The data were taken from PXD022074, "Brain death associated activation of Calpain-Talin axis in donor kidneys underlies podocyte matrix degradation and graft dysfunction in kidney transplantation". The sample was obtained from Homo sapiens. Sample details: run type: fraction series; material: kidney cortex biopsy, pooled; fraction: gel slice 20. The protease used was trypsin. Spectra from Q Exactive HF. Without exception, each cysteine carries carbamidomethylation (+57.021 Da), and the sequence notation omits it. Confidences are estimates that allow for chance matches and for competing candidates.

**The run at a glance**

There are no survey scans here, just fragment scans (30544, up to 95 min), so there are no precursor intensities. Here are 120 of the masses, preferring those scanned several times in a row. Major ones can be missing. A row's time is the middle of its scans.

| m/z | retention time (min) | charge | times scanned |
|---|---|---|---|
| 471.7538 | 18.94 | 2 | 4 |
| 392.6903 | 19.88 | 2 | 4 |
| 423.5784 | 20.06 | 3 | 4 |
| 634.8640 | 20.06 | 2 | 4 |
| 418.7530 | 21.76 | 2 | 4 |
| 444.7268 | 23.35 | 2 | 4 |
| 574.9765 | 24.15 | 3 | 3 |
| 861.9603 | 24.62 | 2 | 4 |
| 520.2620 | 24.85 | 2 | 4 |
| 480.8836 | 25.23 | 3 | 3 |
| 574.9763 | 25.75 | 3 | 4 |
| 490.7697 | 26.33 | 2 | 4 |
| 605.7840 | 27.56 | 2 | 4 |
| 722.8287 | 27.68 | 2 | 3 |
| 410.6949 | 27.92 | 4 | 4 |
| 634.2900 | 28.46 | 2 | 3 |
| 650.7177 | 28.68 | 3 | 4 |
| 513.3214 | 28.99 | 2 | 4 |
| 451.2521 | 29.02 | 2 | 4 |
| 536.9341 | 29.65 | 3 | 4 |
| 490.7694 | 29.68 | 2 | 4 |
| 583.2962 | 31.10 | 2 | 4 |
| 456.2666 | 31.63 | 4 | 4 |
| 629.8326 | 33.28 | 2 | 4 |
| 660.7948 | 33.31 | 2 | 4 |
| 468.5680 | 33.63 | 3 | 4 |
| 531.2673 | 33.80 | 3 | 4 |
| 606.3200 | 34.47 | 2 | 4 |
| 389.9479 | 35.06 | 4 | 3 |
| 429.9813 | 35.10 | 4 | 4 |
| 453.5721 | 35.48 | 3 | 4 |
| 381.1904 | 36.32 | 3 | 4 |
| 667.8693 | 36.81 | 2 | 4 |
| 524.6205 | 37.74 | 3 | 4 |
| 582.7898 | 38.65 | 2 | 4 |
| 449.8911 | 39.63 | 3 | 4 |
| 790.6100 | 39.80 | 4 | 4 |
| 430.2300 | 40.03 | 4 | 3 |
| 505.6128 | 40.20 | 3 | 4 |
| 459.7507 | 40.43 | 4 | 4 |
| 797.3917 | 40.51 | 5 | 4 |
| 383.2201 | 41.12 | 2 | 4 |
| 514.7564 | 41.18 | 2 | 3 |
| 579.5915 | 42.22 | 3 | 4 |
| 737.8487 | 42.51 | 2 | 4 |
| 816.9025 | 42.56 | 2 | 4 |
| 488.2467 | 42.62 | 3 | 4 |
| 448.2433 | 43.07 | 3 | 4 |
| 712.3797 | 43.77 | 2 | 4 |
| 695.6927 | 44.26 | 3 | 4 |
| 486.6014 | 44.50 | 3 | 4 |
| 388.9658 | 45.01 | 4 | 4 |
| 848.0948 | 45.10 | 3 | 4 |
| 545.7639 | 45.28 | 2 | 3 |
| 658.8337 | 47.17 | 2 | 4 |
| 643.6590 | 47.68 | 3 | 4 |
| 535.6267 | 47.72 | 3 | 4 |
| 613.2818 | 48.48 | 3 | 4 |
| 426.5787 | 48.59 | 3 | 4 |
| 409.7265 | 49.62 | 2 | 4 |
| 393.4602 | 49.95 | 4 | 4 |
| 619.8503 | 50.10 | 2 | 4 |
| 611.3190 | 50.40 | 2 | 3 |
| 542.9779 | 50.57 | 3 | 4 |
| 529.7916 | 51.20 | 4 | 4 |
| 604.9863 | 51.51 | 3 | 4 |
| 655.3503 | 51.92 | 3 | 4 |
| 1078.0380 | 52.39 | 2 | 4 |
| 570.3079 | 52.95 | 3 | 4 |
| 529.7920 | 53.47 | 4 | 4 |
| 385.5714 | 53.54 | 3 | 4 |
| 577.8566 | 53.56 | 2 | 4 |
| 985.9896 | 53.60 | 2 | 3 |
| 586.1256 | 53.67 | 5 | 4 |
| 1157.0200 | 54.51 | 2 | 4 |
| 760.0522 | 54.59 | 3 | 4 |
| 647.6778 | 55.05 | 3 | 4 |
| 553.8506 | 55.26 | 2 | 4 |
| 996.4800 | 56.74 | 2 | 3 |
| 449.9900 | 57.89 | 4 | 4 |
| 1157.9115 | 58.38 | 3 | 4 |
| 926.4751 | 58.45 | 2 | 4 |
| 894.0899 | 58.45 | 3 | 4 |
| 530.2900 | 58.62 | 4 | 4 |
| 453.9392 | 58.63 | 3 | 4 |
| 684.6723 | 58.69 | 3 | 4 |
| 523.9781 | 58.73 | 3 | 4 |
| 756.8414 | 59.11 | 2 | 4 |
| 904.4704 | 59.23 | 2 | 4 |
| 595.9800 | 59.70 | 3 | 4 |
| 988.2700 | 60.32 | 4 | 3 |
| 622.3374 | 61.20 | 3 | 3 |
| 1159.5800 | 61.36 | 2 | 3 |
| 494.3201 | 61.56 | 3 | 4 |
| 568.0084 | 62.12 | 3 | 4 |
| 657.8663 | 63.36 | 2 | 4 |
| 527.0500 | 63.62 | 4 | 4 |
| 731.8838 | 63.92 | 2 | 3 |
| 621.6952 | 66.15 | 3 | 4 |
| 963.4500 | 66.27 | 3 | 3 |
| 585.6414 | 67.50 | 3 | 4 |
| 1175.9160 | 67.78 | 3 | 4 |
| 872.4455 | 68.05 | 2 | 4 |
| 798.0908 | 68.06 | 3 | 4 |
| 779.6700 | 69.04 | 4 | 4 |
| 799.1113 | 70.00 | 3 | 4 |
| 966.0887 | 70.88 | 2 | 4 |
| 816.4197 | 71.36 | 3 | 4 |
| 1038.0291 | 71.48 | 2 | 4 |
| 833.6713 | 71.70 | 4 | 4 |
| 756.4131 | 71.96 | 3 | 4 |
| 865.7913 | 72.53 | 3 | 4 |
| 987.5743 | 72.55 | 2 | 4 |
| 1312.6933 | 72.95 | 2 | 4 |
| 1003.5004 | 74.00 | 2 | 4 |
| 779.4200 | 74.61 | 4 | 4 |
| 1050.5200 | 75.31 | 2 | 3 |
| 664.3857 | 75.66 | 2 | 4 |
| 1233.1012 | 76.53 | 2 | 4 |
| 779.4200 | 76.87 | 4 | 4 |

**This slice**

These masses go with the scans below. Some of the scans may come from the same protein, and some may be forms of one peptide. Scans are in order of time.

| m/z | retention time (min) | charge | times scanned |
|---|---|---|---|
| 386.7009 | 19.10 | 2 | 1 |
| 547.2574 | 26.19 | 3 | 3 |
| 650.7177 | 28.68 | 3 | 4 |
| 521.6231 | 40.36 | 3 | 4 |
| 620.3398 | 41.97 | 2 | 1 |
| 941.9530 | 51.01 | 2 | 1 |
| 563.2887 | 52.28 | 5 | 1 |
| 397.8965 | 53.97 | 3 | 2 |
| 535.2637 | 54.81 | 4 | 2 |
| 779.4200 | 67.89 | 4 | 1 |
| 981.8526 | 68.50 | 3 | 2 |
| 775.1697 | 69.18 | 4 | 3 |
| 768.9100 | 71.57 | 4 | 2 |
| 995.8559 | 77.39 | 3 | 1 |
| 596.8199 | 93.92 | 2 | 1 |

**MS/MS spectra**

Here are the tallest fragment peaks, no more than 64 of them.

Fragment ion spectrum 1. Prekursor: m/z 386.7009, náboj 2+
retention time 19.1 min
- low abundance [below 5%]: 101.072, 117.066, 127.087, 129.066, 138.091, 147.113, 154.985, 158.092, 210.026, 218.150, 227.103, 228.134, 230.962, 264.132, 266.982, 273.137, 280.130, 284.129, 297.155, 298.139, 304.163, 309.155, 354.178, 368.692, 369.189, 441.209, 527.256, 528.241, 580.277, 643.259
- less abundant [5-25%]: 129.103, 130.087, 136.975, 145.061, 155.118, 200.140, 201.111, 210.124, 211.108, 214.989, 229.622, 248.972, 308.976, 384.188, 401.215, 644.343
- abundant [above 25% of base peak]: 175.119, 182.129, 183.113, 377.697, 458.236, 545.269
Peptide call: QVSGPER [0.99]
Protein: Alpha-crystallin B chain (CRYAB, P02511)
Peak annotations:
| m/z | ion |
|---|---|
| 545.27 | y5 |
| 458.24 | y4 |
| 377.70 | precursor-H2O++ |
| 175.12 | y1 |
| 200.14 | a2 |
| 401.22 | y3 |
| 210.12 | b2-H2O |
| 384.19 | y3-NH3 |
| 229.62 | y4++ |
| 145.06 | internal-SG |
| 644.34 | y6 |
| 211.11 | b2-NH3 |
| 117.07 | internal-SG-CO |
| 528.24 | y5-NH3 |
| 527.26 | y5-H2O |
| 304.16 | y2 |
| 298.14 | b3-NH3 |
| 297.16 | b3-H2O |
| 101.07 | a1 |
| 273.14 | y5++ |
| 227.10 | internal-PE |
| 158.09 | y1-NH3 |
| 441.21 | y4-NH3 |
| 228.13 | b2 |
| 354.18 | b4-H2O |
| 580.28 | b6-H2O |
| 264.13 | y5-H2O++ |

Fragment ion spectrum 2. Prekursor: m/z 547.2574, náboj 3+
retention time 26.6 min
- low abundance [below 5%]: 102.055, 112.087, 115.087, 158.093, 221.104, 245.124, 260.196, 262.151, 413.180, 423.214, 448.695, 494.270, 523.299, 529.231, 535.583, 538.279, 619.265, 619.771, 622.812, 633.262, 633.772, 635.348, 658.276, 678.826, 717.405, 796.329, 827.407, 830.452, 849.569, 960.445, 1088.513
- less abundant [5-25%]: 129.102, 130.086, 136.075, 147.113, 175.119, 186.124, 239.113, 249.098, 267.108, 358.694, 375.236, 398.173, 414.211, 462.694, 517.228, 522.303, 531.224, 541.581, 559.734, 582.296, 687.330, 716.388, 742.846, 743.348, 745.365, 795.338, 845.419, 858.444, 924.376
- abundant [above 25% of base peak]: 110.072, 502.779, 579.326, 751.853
Peptide call: HEERQDEHGFISR [0.99]
Protein: Alpha-crystallin B chain (CRYAB, P02511)
Peak annotations:
| m/z | ion |
|---|---|
| 110.07 | Imm-H |
| 579.33 | y5 |
| 751.85 | y12++ |
| 687.33 | y11++ |
| 398.17 | b6++ |
| 175.12 | y1 |
| 267.11 | b2 |
| 559.73 | b9++ |
| 795.34 | b6 |
| 541.58 | precursor-NH3+++ |
| 716.39 | y6 |
| 743.35 | y12-NH3++ |
| 924.38 | b7 |
| 249.10 | b2-H2O |
| 522.30 | y4 |
| 845.42 | y7 |
| 414.21 | y7-H2O++ |
| 358.69 | y6++ |
| 531.22 | b8++ |
| 239.11 | a2 |
| 742.85 | y12-H2O++ |
| 462.69 | b7++ |
| 375.24 | y3 |
| 622.81 | y10++ |
| 245.12 | y2-NH3 |
| 262.15 | y2 |
| 112.09 | Imm-R-NH3 |
| 423.21 | y7++ |
| 633.26 | b10++ |
| 158.09 | y1-NH3 |
| 827.41 | y7-H2O |
| 1088.51 | y9 |
| 960.45 | y8 |
| 678.83 | y11-NH3++ |
| 102.06 | Imm-E |

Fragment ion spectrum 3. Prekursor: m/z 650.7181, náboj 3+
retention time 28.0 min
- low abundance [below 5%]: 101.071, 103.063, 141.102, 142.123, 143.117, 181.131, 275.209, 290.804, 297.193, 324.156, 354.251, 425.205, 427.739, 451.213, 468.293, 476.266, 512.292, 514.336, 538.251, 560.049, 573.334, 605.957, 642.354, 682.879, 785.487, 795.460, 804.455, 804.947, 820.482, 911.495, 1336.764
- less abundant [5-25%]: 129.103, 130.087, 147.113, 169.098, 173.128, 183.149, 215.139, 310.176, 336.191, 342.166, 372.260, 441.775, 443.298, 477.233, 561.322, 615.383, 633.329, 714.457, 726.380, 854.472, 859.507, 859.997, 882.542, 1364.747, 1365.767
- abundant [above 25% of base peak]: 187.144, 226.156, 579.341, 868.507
Peptide call: TIPITREEKPAVTAAPKK [0.99]
Protein: Alpha-crystallin B chain (CRYAB, P02511)
Peak annotations:
| m/z | ion |
|---|---|
| 187.14 | a2 |
| 868.51 | y16++ |
| 579.34 | y16+++ |
| 226.16 | internal-KP |
| 129.10 | y1-H2O |
| 372.26 | y3 |
| 215.14 | b2 |
| 147.11 | y1 |
| 882.54 | y9 |
| 615.38 | y6 |
| 441.78 | y9++ |
| 726.38 | internal-PITREE |
| 860.00 | y16-NH3++ |
| 714.46 | y7 |
| 859.51 | y16-H2O++ |
| 169.10 | internal-PA |
| 130.09 | y1-NH3 |
| 443.30 | y4 |
| 785.49 | y8 |
| 141.10 | internal-PA-CO |
| 297.19 | internal-KPA |
| 514.34 | y5 |
| 354.25 | y3-H2O |
| 275.21 | y2 |
| 468.29 | internal-PITR |

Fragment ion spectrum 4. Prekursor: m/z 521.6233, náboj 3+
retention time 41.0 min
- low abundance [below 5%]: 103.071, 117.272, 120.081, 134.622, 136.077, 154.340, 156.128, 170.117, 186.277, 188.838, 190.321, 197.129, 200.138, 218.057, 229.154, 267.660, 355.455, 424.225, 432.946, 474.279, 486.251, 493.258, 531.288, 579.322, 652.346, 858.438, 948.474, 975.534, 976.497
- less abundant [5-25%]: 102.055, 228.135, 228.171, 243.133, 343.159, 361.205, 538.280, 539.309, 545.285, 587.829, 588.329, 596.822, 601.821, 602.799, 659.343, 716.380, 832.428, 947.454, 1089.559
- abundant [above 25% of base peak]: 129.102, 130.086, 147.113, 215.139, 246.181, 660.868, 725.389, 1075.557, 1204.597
Peptide call: LEKDRFSVNLDVK [0.99]
Protein: Alpha-crystallin B chain (CRYAB, P02511)
Peak annotations:
| m/z | ion |
|---|---|
| 246.18 | y2 |
| 129.10 | y1-H2O |
| 147.11 | y1 |
| 215.14 | a2 |
| 130.09 | y1-NH3 |
| 660.87 | y11++ |
| 725.39 | y12++ |
| 545.29 | b9++ |
| 243.13 | b2 |
| 1089.56 | b9 |
| 228.14 | internal-NL |
| 228.17 | y2-H2O |
| 716.38 | y12-H2O++ |
| 588.33 | y5 |
| 596.82 | y10++ |
| 539.31 | y9++ |
| 102.06 | Imm-E |
| 343.16 | internal-NLD |
| 361.21 | y3 |
| 659.34 | b11++ |
| 601.82 | b10++ |
| 975.53 | b8 |
| 858.44 | b7-H2O |
| 200.14 | internal-NL-CO |
| 652.35 | y11-NH3++ |
| 120.08 | Imm-F |
| 229.15 | y2-NH3 |
| 486.25 | b4 |

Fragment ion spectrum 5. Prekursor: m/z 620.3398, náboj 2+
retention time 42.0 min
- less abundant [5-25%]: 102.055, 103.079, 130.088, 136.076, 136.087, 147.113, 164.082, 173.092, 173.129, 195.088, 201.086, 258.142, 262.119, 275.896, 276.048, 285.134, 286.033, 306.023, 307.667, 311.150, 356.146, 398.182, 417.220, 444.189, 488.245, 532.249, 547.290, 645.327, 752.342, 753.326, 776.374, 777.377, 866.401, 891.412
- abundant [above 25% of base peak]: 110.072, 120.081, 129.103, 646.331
Peptide call: [Delta:H(2)C(2)]-HFSPEELKVK [0.85]; or something unlisted [0.15]
Protein: Alpha-crystallin B chain (CRYAB, P02511)
Peak annotations:
| m/z | ion |
|---|---|
| 129.10 | y1-H2O |
| 120.08 | Imm-F |
| 110.07 | Imm-H |
| 164.08 | b1 |
| 147.11 | y1 |
| 136.09 | a1 |
| 102.06 | Imm-E |
| 866.40 | b7 |
| 753.33 | b6 |
| 398.18 | b3 |
| 311.15 | b2 |
| 130.09 | y1-NH3 |
| 547.29 | b9++ |
| 356.15 | internal-PEE |

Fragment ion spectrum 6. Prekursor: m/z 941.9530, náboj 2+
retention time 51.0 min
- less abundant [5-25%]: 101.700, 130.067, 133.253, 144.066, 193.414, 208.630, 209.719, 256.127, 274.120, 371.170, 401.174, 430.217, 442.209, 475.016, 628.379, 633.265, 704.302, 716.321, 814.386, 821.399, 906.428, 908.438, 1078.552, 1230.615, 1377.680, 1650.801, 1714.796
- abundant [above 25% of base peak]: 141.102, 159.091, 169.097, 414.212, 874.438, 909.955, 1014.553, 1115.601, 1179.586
Peptide call: APSWFDTGLSEM[Oxidation]RLEK [0.90]
Protein: Alpha-crystallin B chain (CRYAB, P02511)
Peak annotations:
| m/z | ion |
|---|---|
| 141.10 | a2 |
| 1115.60 | y10-CH4SO |
| 159.09 | Imm-W |
| 169.10 | b2 |
| 414.21 | a4 |
| 1179.59 | y10 |
| 1014.55 | y9-CH4SO |
| 1230.62 | y11-CH4SO |
| 256.13 | b3 |
| 906.43 | y15++ |
| 814.39 | y13++ |
| 704.30 | b6 |
| 1650.80 | y14-CH4SO |
| 1078.55 | y9 |
| 633.27 | internal-PSWFD |
| 442.21 | b4 |
| 908.44 | y7 |
| 371.17 | internal-PSW |
| 1714.80 | y14 |
| 821.40 | y6 |

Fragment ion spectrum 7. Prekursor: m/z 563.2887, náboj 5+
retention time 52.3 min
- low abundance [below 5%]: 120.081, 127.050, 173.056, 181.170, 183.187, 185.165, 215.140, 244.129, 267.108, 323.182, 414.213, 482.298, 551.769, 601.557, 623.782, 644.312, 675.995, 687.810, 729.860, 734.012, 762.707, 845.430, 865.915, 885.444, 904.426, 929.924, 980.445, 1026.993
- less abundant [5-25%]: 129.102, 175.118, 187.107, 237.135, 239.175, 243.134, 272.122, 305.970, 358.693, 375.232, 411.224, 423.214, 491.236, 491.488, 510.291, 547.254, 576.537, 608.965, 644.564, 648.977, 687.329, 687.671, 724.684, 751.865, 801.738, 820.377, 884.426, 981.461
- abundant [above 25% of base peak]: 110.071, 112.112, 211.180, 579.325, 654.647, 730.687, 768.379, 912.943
Compared with scan 2, the neutral mass is about 1172.66 Da heavier. Recurring here: that scan's y1, y3, y5, y6++, y7, y7++, y11++ and y12++.
Peptide call: [Delta:H(2)C(2)]-VLGDVIEVHGKHEERQDEHGFISR [0.75]; or something unlisted [0.25]
Protein: Alpha-crystallin B chain (CRYAB, P02511), if the peptide is right
Peak annotations:
| m/z | ion |
|---|---|
| 211.18 | a2 |
| 654.65 | y16+++ |
| 110.07 | Imm-H |
| 768.38 | y19+++ |
| 912.94 | y15++ |
| 730.69 | y18+++ |
| 579.33 | y5 |
| 608.97 | y15+++ |
| 411.22 | b4 |
| 687.67 | y17+++ |
| 272.12 | internal-GDV |
| 239.18 | b2 |
| 820.38 | y13++ |
| 981.46 | y16++ |
| 423.21 | y7++ |
| 175.12 | y1 |
| 375.23 | y3 |
| 510.29 | b5 |
| 751.87 | y12++ |
| 243.13 | internal-IE |
| 687.33 | y11++ |
| 547.25 | y13+++ |
| 237.14 | internal-VH |
| 358.69 | y6++ |
| 884.43 | y14++ |
| 414.21 | y7-H2O++ |
| 845.43 | y7 |
| 482.30 | a5 |
| 120.08 | Imm-F |
| 323.18 | internal-HGK |
| 173.06 | internal-GD |
| 904.43 | y15-NH3++ |
| 267.11 | internal-HE |
| 215.14 | internal-IE-CO |

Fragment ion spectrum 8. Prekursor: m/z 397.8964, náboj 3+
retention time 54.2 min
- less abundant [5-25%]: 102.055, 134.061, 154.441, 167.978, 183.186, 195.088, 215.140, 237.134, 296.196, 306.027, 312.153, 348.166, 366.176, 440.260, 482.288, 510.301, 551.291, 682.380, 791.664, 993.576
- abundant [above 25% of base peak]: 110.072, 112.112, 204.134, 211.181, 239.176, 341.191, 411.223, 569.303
Peptide call: [Delta:H(2)C(2)]-VLGDVIEVHGK [0.90]
Protein: Alpha-crystallin B chain (CRYAB, P02511)
Peak annotations:
| m/z | ion |
|---|---|
| 411.22 | b4 |
| 211.18 | a2 |
| 239.18 | b2 |
| 110.07 | Imm-H |
| 341.19 | y3 |
| 569.30 | y5 |
| 204.13 | y2 |
| 440.26 | y4 |
| 195.09 | internal-HG |
| 366.18 | internal-EVH |
| 237.13 | internal-VH |
| 348.17 | internal-EVH-H2O |
| 296.20 | b3 |
| 682.38 | y6 |
| 551.29 | y5-H2O |
| 102.06 | Imm-E |

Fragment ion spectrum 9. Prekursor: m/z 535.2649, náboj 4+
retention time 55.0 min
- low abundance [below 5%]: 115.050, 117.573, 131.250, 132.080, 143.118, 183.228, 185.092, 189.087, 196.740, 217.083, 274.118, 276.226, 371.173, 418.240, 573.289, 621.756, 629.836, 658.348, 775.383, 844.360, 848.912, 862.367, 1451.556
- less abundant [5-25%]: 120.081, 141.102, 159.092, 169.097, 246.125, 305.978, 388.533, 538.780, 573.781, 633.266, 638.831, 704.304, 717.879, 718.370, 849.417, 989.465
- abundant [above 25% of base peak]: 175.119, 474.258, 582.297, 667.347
Peptide call: APSWFDTGLSEMRLEKDR [0.99]
Protein: Alpha-crystallin B chain (CRYAB, P02511)
Peak annotations:
| m/z | ion |
|---|---|
| 582.30 | y9++ |
| 175.12 | y1 |
| 474.26 | y7++ |
| 667.35 | y11++ |
| 638.83 | y10++ |
| 717.88 | y12++ |
| 538.78 | y8++ |
| 159.09 | Imm-W |
| 573.78 | y9-NH3++ |
| 120.08 | Imm-F |
| 141.10 | a2 |
| 704.30 | b6 |
| 633.27 | internal-PSWFD |
| 246.13 | internal-SW-CO |
| 388.53 | y9+++ |
| 849.42 | y14++ 13C |
| 169.10 | b2 |
| 418.24 | y3 |
| 775.38 | y13++ |
| 274.12 | internal-SW |
| 189.09 | internal-DT-CO |
| 862.37 | b8 |
| 848.91 | y14++ |
| 629.84 | y10-H2O++ |
| 658.35 | y11-H2O++ |
| 217.08 | internal-DT |
| 371.17 | internal-PSW |
| 844.36 | b8-H2O |
| 573.29 | y9-H2O++ |
| 185.09 | internal-PS |

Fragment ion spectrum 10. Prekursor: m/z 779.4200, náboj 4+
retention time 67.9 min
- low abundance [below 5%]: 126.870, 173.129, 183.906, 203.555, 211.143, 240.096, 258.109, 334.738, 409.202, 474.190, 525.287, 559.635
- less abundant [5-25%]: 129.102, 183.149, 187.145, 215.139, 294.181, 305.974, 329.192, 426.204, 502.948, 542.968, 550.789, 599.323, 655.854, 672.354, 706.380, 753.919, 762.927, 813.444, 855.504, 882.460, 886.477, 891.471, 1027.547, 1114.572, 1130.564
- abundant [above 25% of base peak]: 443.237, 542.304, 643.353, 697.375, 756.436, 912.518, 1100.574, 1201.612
Peptide call: none found

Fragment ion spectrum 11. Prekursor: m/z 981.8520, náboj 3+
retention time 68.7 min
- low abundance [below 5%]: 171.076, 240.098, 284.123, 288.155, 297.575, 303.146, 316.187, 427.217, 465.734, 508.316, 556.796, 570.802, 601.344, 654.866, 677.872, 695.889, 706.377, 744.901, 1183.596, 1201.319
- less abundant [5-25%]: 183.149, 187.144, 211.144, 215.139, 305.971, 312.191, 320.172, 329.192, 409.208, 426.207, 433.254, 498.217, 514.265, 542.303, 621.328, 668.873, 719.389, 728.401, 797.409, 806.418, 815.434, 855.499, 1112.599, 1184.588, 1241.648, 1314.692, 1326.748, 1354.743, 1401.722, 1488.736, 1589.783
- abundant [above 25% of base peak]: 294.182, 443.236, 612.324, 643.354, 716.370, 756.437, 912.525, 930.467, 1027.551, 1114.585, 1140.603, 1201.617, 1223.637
Peptide call: YRIPADVDPLTITSSLSSDGVLTVNGPR [0.99]
Protein: Alpha-crystallin B chain (CRYAB, P02511)
Peak annotations:
| m/z | ion |
|---|---|
| 930.47 | b8 |
| 1201.62 | y12 |
| 756.44 | y7 |
| 912.53 | y9 |
| 1114.59 | y11 |
| 643.35 | y6 |
| 1027.55 | y10 |
| 612.32 | b11-H2O++ |
| 294.18 | internal-PLT-H2O |
| 1223.64 | b11-H2O |
| 443.24 | y4 |
| 716.37 | b6 |
| 1140.60 | b10 |
| 542.30 | y5 |
| 728.40 | b13++ |
| 514.27 | b9++ |
| 668.87 | b12-H2O++ |
| 1354.74 | b12 |
| 1314.69 | y13 |
| 329.19 | y3 |
| 1241.65 | b11 |
| 621.33 | b11++ |
| 815.43 | b7 |
| 1401.72 | y14 |
| 1488.74 | y15 |
| 498.22 | internal-PADVD |
| 855.50 | y8 |
| 215.14 | internal-LT |
| 312.19 | internal-PLT |
| 1589.78 | y16 |
| 433.25 | b3 |
| 719.39 | b13-H2O++ |
| 320.17 | b2 |
| 187.14 | internal-LT-CO |
| 183.15 | internal-IP-CO |
| 806.42 | b15-H2O++ |
| 211.14 | internal-IP |
| 1184.59 | y12-NH3 |
| 426.21 | y4-NH3 |
| 316.19 | internal-TIT |
| 284.12 | internal-PAD |
| 427.22 | internal-DPLT |
| 288.16 | internal-SSL |
| 570.80 | b10++ |
| 303.15 | b2-NH3 |
| 1183.60 | y12-H2O |
| 465.73 | b8++ |
| 677.87 | b12++ |
| 601.34 | b5 |

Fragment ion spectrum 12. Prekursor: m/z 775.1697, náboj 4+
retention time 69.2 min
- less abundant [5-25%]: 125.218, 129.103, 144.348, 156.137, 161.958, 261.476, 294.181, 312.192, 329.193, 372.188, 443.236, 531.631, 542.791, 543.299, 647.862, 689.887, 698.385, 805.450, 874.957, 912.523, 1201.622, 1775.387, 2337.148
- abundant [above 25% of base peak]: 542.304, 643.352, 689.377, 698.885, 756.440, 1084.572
Peptide call: unidentified

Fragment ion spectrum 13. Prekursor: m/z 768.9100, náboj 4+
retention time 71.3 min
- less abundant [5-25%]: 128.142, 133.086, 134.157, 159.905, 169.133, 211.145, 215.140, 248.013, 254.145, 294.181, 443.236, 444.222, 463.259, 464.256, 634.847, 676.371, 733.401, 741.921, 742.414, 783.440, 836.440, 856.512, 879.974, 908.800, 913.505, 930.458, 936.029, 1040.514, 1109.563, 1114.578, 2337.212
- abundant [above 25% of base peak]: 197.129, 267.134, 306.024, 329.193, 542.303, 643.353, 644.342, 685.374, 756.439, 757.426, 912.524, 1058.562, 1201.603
Peptide call: no peptide assigned

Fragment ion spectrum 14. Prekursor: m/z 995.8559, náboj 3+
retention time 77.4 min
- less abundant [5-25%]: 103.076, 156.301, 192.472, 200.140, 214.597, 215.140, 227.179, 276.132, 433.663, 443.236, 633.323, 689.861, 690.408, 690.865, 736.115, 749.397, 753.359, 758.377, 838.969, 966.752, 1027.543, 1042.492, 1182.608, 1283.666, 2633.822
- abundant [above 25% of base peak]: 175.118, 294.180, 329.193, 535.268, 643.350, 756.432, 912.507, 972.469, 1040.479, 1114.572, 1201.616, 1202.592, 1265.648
Compared with scan 11, the neutral mass is about 42.01 Da heavier. The peaks in common include scan 11's y3, y4, y7, y9, y10, y11 and y12. Shifted by that mass, divided by the ion's charge: that scan's b5 to 643.35, b6 to 758.38, b8 to 972.47, b9++ to 535.27, b10 to 1182.61.
Peptide call: [Acetyl]-YRIPADVDPLTITSSLSSDGVLTVNGPR [0.80]; or something unlisted [0.20]
Protein: Alpha-crystallin B chain (CRYAB, P02511), if the peptide is right
Peak annotations:
| m/z | ion |
|---|---|
| 972.47 | b8 |
| 756.43 | y7 |
| 1201.62 | y12 |
| 643.35 | b5 |
| 1114.57 | y11 |
| 329.19 | y3 |
| 175.12 | y1 |
| 1265.65 | b11-H2O |
| 535.27 | b9++ |
| 912.51 | y9 |
| 633.32 | b11-H2O++ |
| 1283.67 | b11 |
| 758.38 | b6 |
| 749.40 | b13++ |
| 215.14 | internal-LT |
| 1182.61 | b10 |
| 443.24 | y4 |
| 689.86 | b12-H2O++ |
| 1027.54 | y10 |

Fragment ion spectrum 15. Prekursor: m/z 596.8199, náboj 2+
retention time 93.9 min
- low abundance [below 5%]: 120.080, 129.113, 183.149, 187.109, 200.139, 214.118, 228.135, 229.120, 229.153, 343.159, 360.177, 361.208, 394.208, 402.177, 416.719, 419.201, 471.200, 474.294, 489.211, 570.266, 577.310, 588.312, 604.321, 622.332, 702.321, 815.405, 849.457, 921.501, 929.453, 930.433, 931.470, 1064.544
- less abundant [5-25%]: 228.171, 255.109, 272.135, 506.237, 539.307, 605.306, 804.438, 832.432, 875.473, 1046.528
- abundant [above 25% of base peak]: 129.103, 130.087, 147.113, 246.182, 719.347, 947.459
Against scan 4, this peptide measures about 370.22 Da lighter. Shared peaks include that scan's y1, y2, y3 and y9++. Moved by the same mass, divided by the ion's charge: scan 4's b8 to 605.31 (b5 here), b9 to 719.35 (b6 here), b9++ to 360.18 (b6++ here), b10++ to 416.72 (b7++ here).
Peptide call: DRFSVNLDVK [0.99]
Protein: Alpha-crystallin B chain (CRYAB, P02511)
Peak annotations:
| m/z | ion |
|---|---|
| 947.46 | b8 |
| 147.11 | y1 |
| 246.18 | y2 |
| 129.10 | y1-H2O |
| 130.09 | y1-NH3 |
| 719.35 | b6 |
| 832.43 | b7 |
| 605.31 | b5 |
| 804.44 | a7 |
| 255.11 | b2-NH3 |
| 228.17 | y2-H2O |
| 506.24 | b4 |
| 539.31 | y9++ |
| 1046.53 | b9 |
| 272.14 | b2 |
| 361.21 | y3 |
| 930.43 | b8-NH3 |
| 577.31 | a5 |
| 228.14 | internal-NL |
| 229.12 | internal-LD |
| 187.11 | internal-SV |
| 343.16 | internal-NLD |
| 402.18 | b3-NH3 |
| 588.31 | precursor-NH3++ |
| 360.18 | b6++ |
| 929.45 | b8-H2O |
| 702.32 | b6-NH3 |
| 815.41 | b7-NH3 |
| 120.08 | Imm-F |
| 416.72 | b7++ |
| 229.15 | y2-NH3 |
| 419.20 | b3 |
| 200.14 | internal-NL-CO |
| 474.29 | y4 |
| 921.50 | y8 |
| 214.12 | internal-VN |
| 489.21 | b4-NH3 |
| 129.11 | Imm-R |

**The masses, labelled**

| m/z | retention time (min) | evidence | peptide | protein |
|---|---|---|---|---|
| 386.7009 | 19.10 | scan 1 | QVSGPER | CRYAB |
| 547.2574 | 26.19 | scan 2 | HEERQDEHGFISR | CRYAB |
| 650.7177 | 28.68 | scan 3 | TIPITREEKPAVTAAPKK | CRYAB |
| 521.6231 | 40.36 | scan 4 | LEKDRFSVNLDVK | CRYAB |
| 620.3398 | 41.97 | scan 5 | [Delta:H(2)C(2)]-HFSPEELKVK | CRYAB |
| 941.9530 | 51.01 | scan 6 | APSWFDTGLSEM[Oxidation]RLEK | CRYAB |
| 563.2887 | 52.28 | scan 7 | [Delta:H(2)C(2)]-VLGDVIEVHGKHEERQDEHGFISR (uncertain) | CRYAB, if the peptide is right |
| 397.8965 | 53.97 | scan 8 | [Delta:H(2)C(2)]-VLGDVIEVHGK | CRYAB |
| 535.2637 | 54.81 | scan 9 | APSWFDTGLSEMRLEKDR | CRYAB |
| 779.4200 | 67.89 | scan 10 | unknown | - |
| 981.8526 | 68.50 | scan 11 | YRIPADVDPLTITSSLSSDGVLTVNGPR | CRYAB |
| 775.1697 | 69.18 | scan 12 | unknown | - |
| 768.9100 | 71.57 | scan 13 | unknown | - |
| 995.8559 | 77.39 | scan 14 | [Acetyl]-YRIPADVDPLTITSSLSSDGVLTVNGPR (uncertain) | CRYAB, if the peptide is right |
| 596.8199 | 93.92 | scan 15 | DRFSVNLDVK | CRYAB |

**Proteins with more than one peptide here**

- Scans 1, 2, 3, 4, 5, 6, 8, 9, 11 and 15: 10 peptides of Alpha-crystallin B chain (CRYAB, P02511). These scans cover residues 57-116, 122-149 and 151-175 of its 175 residues. Scans 7 and 14 may belong here too.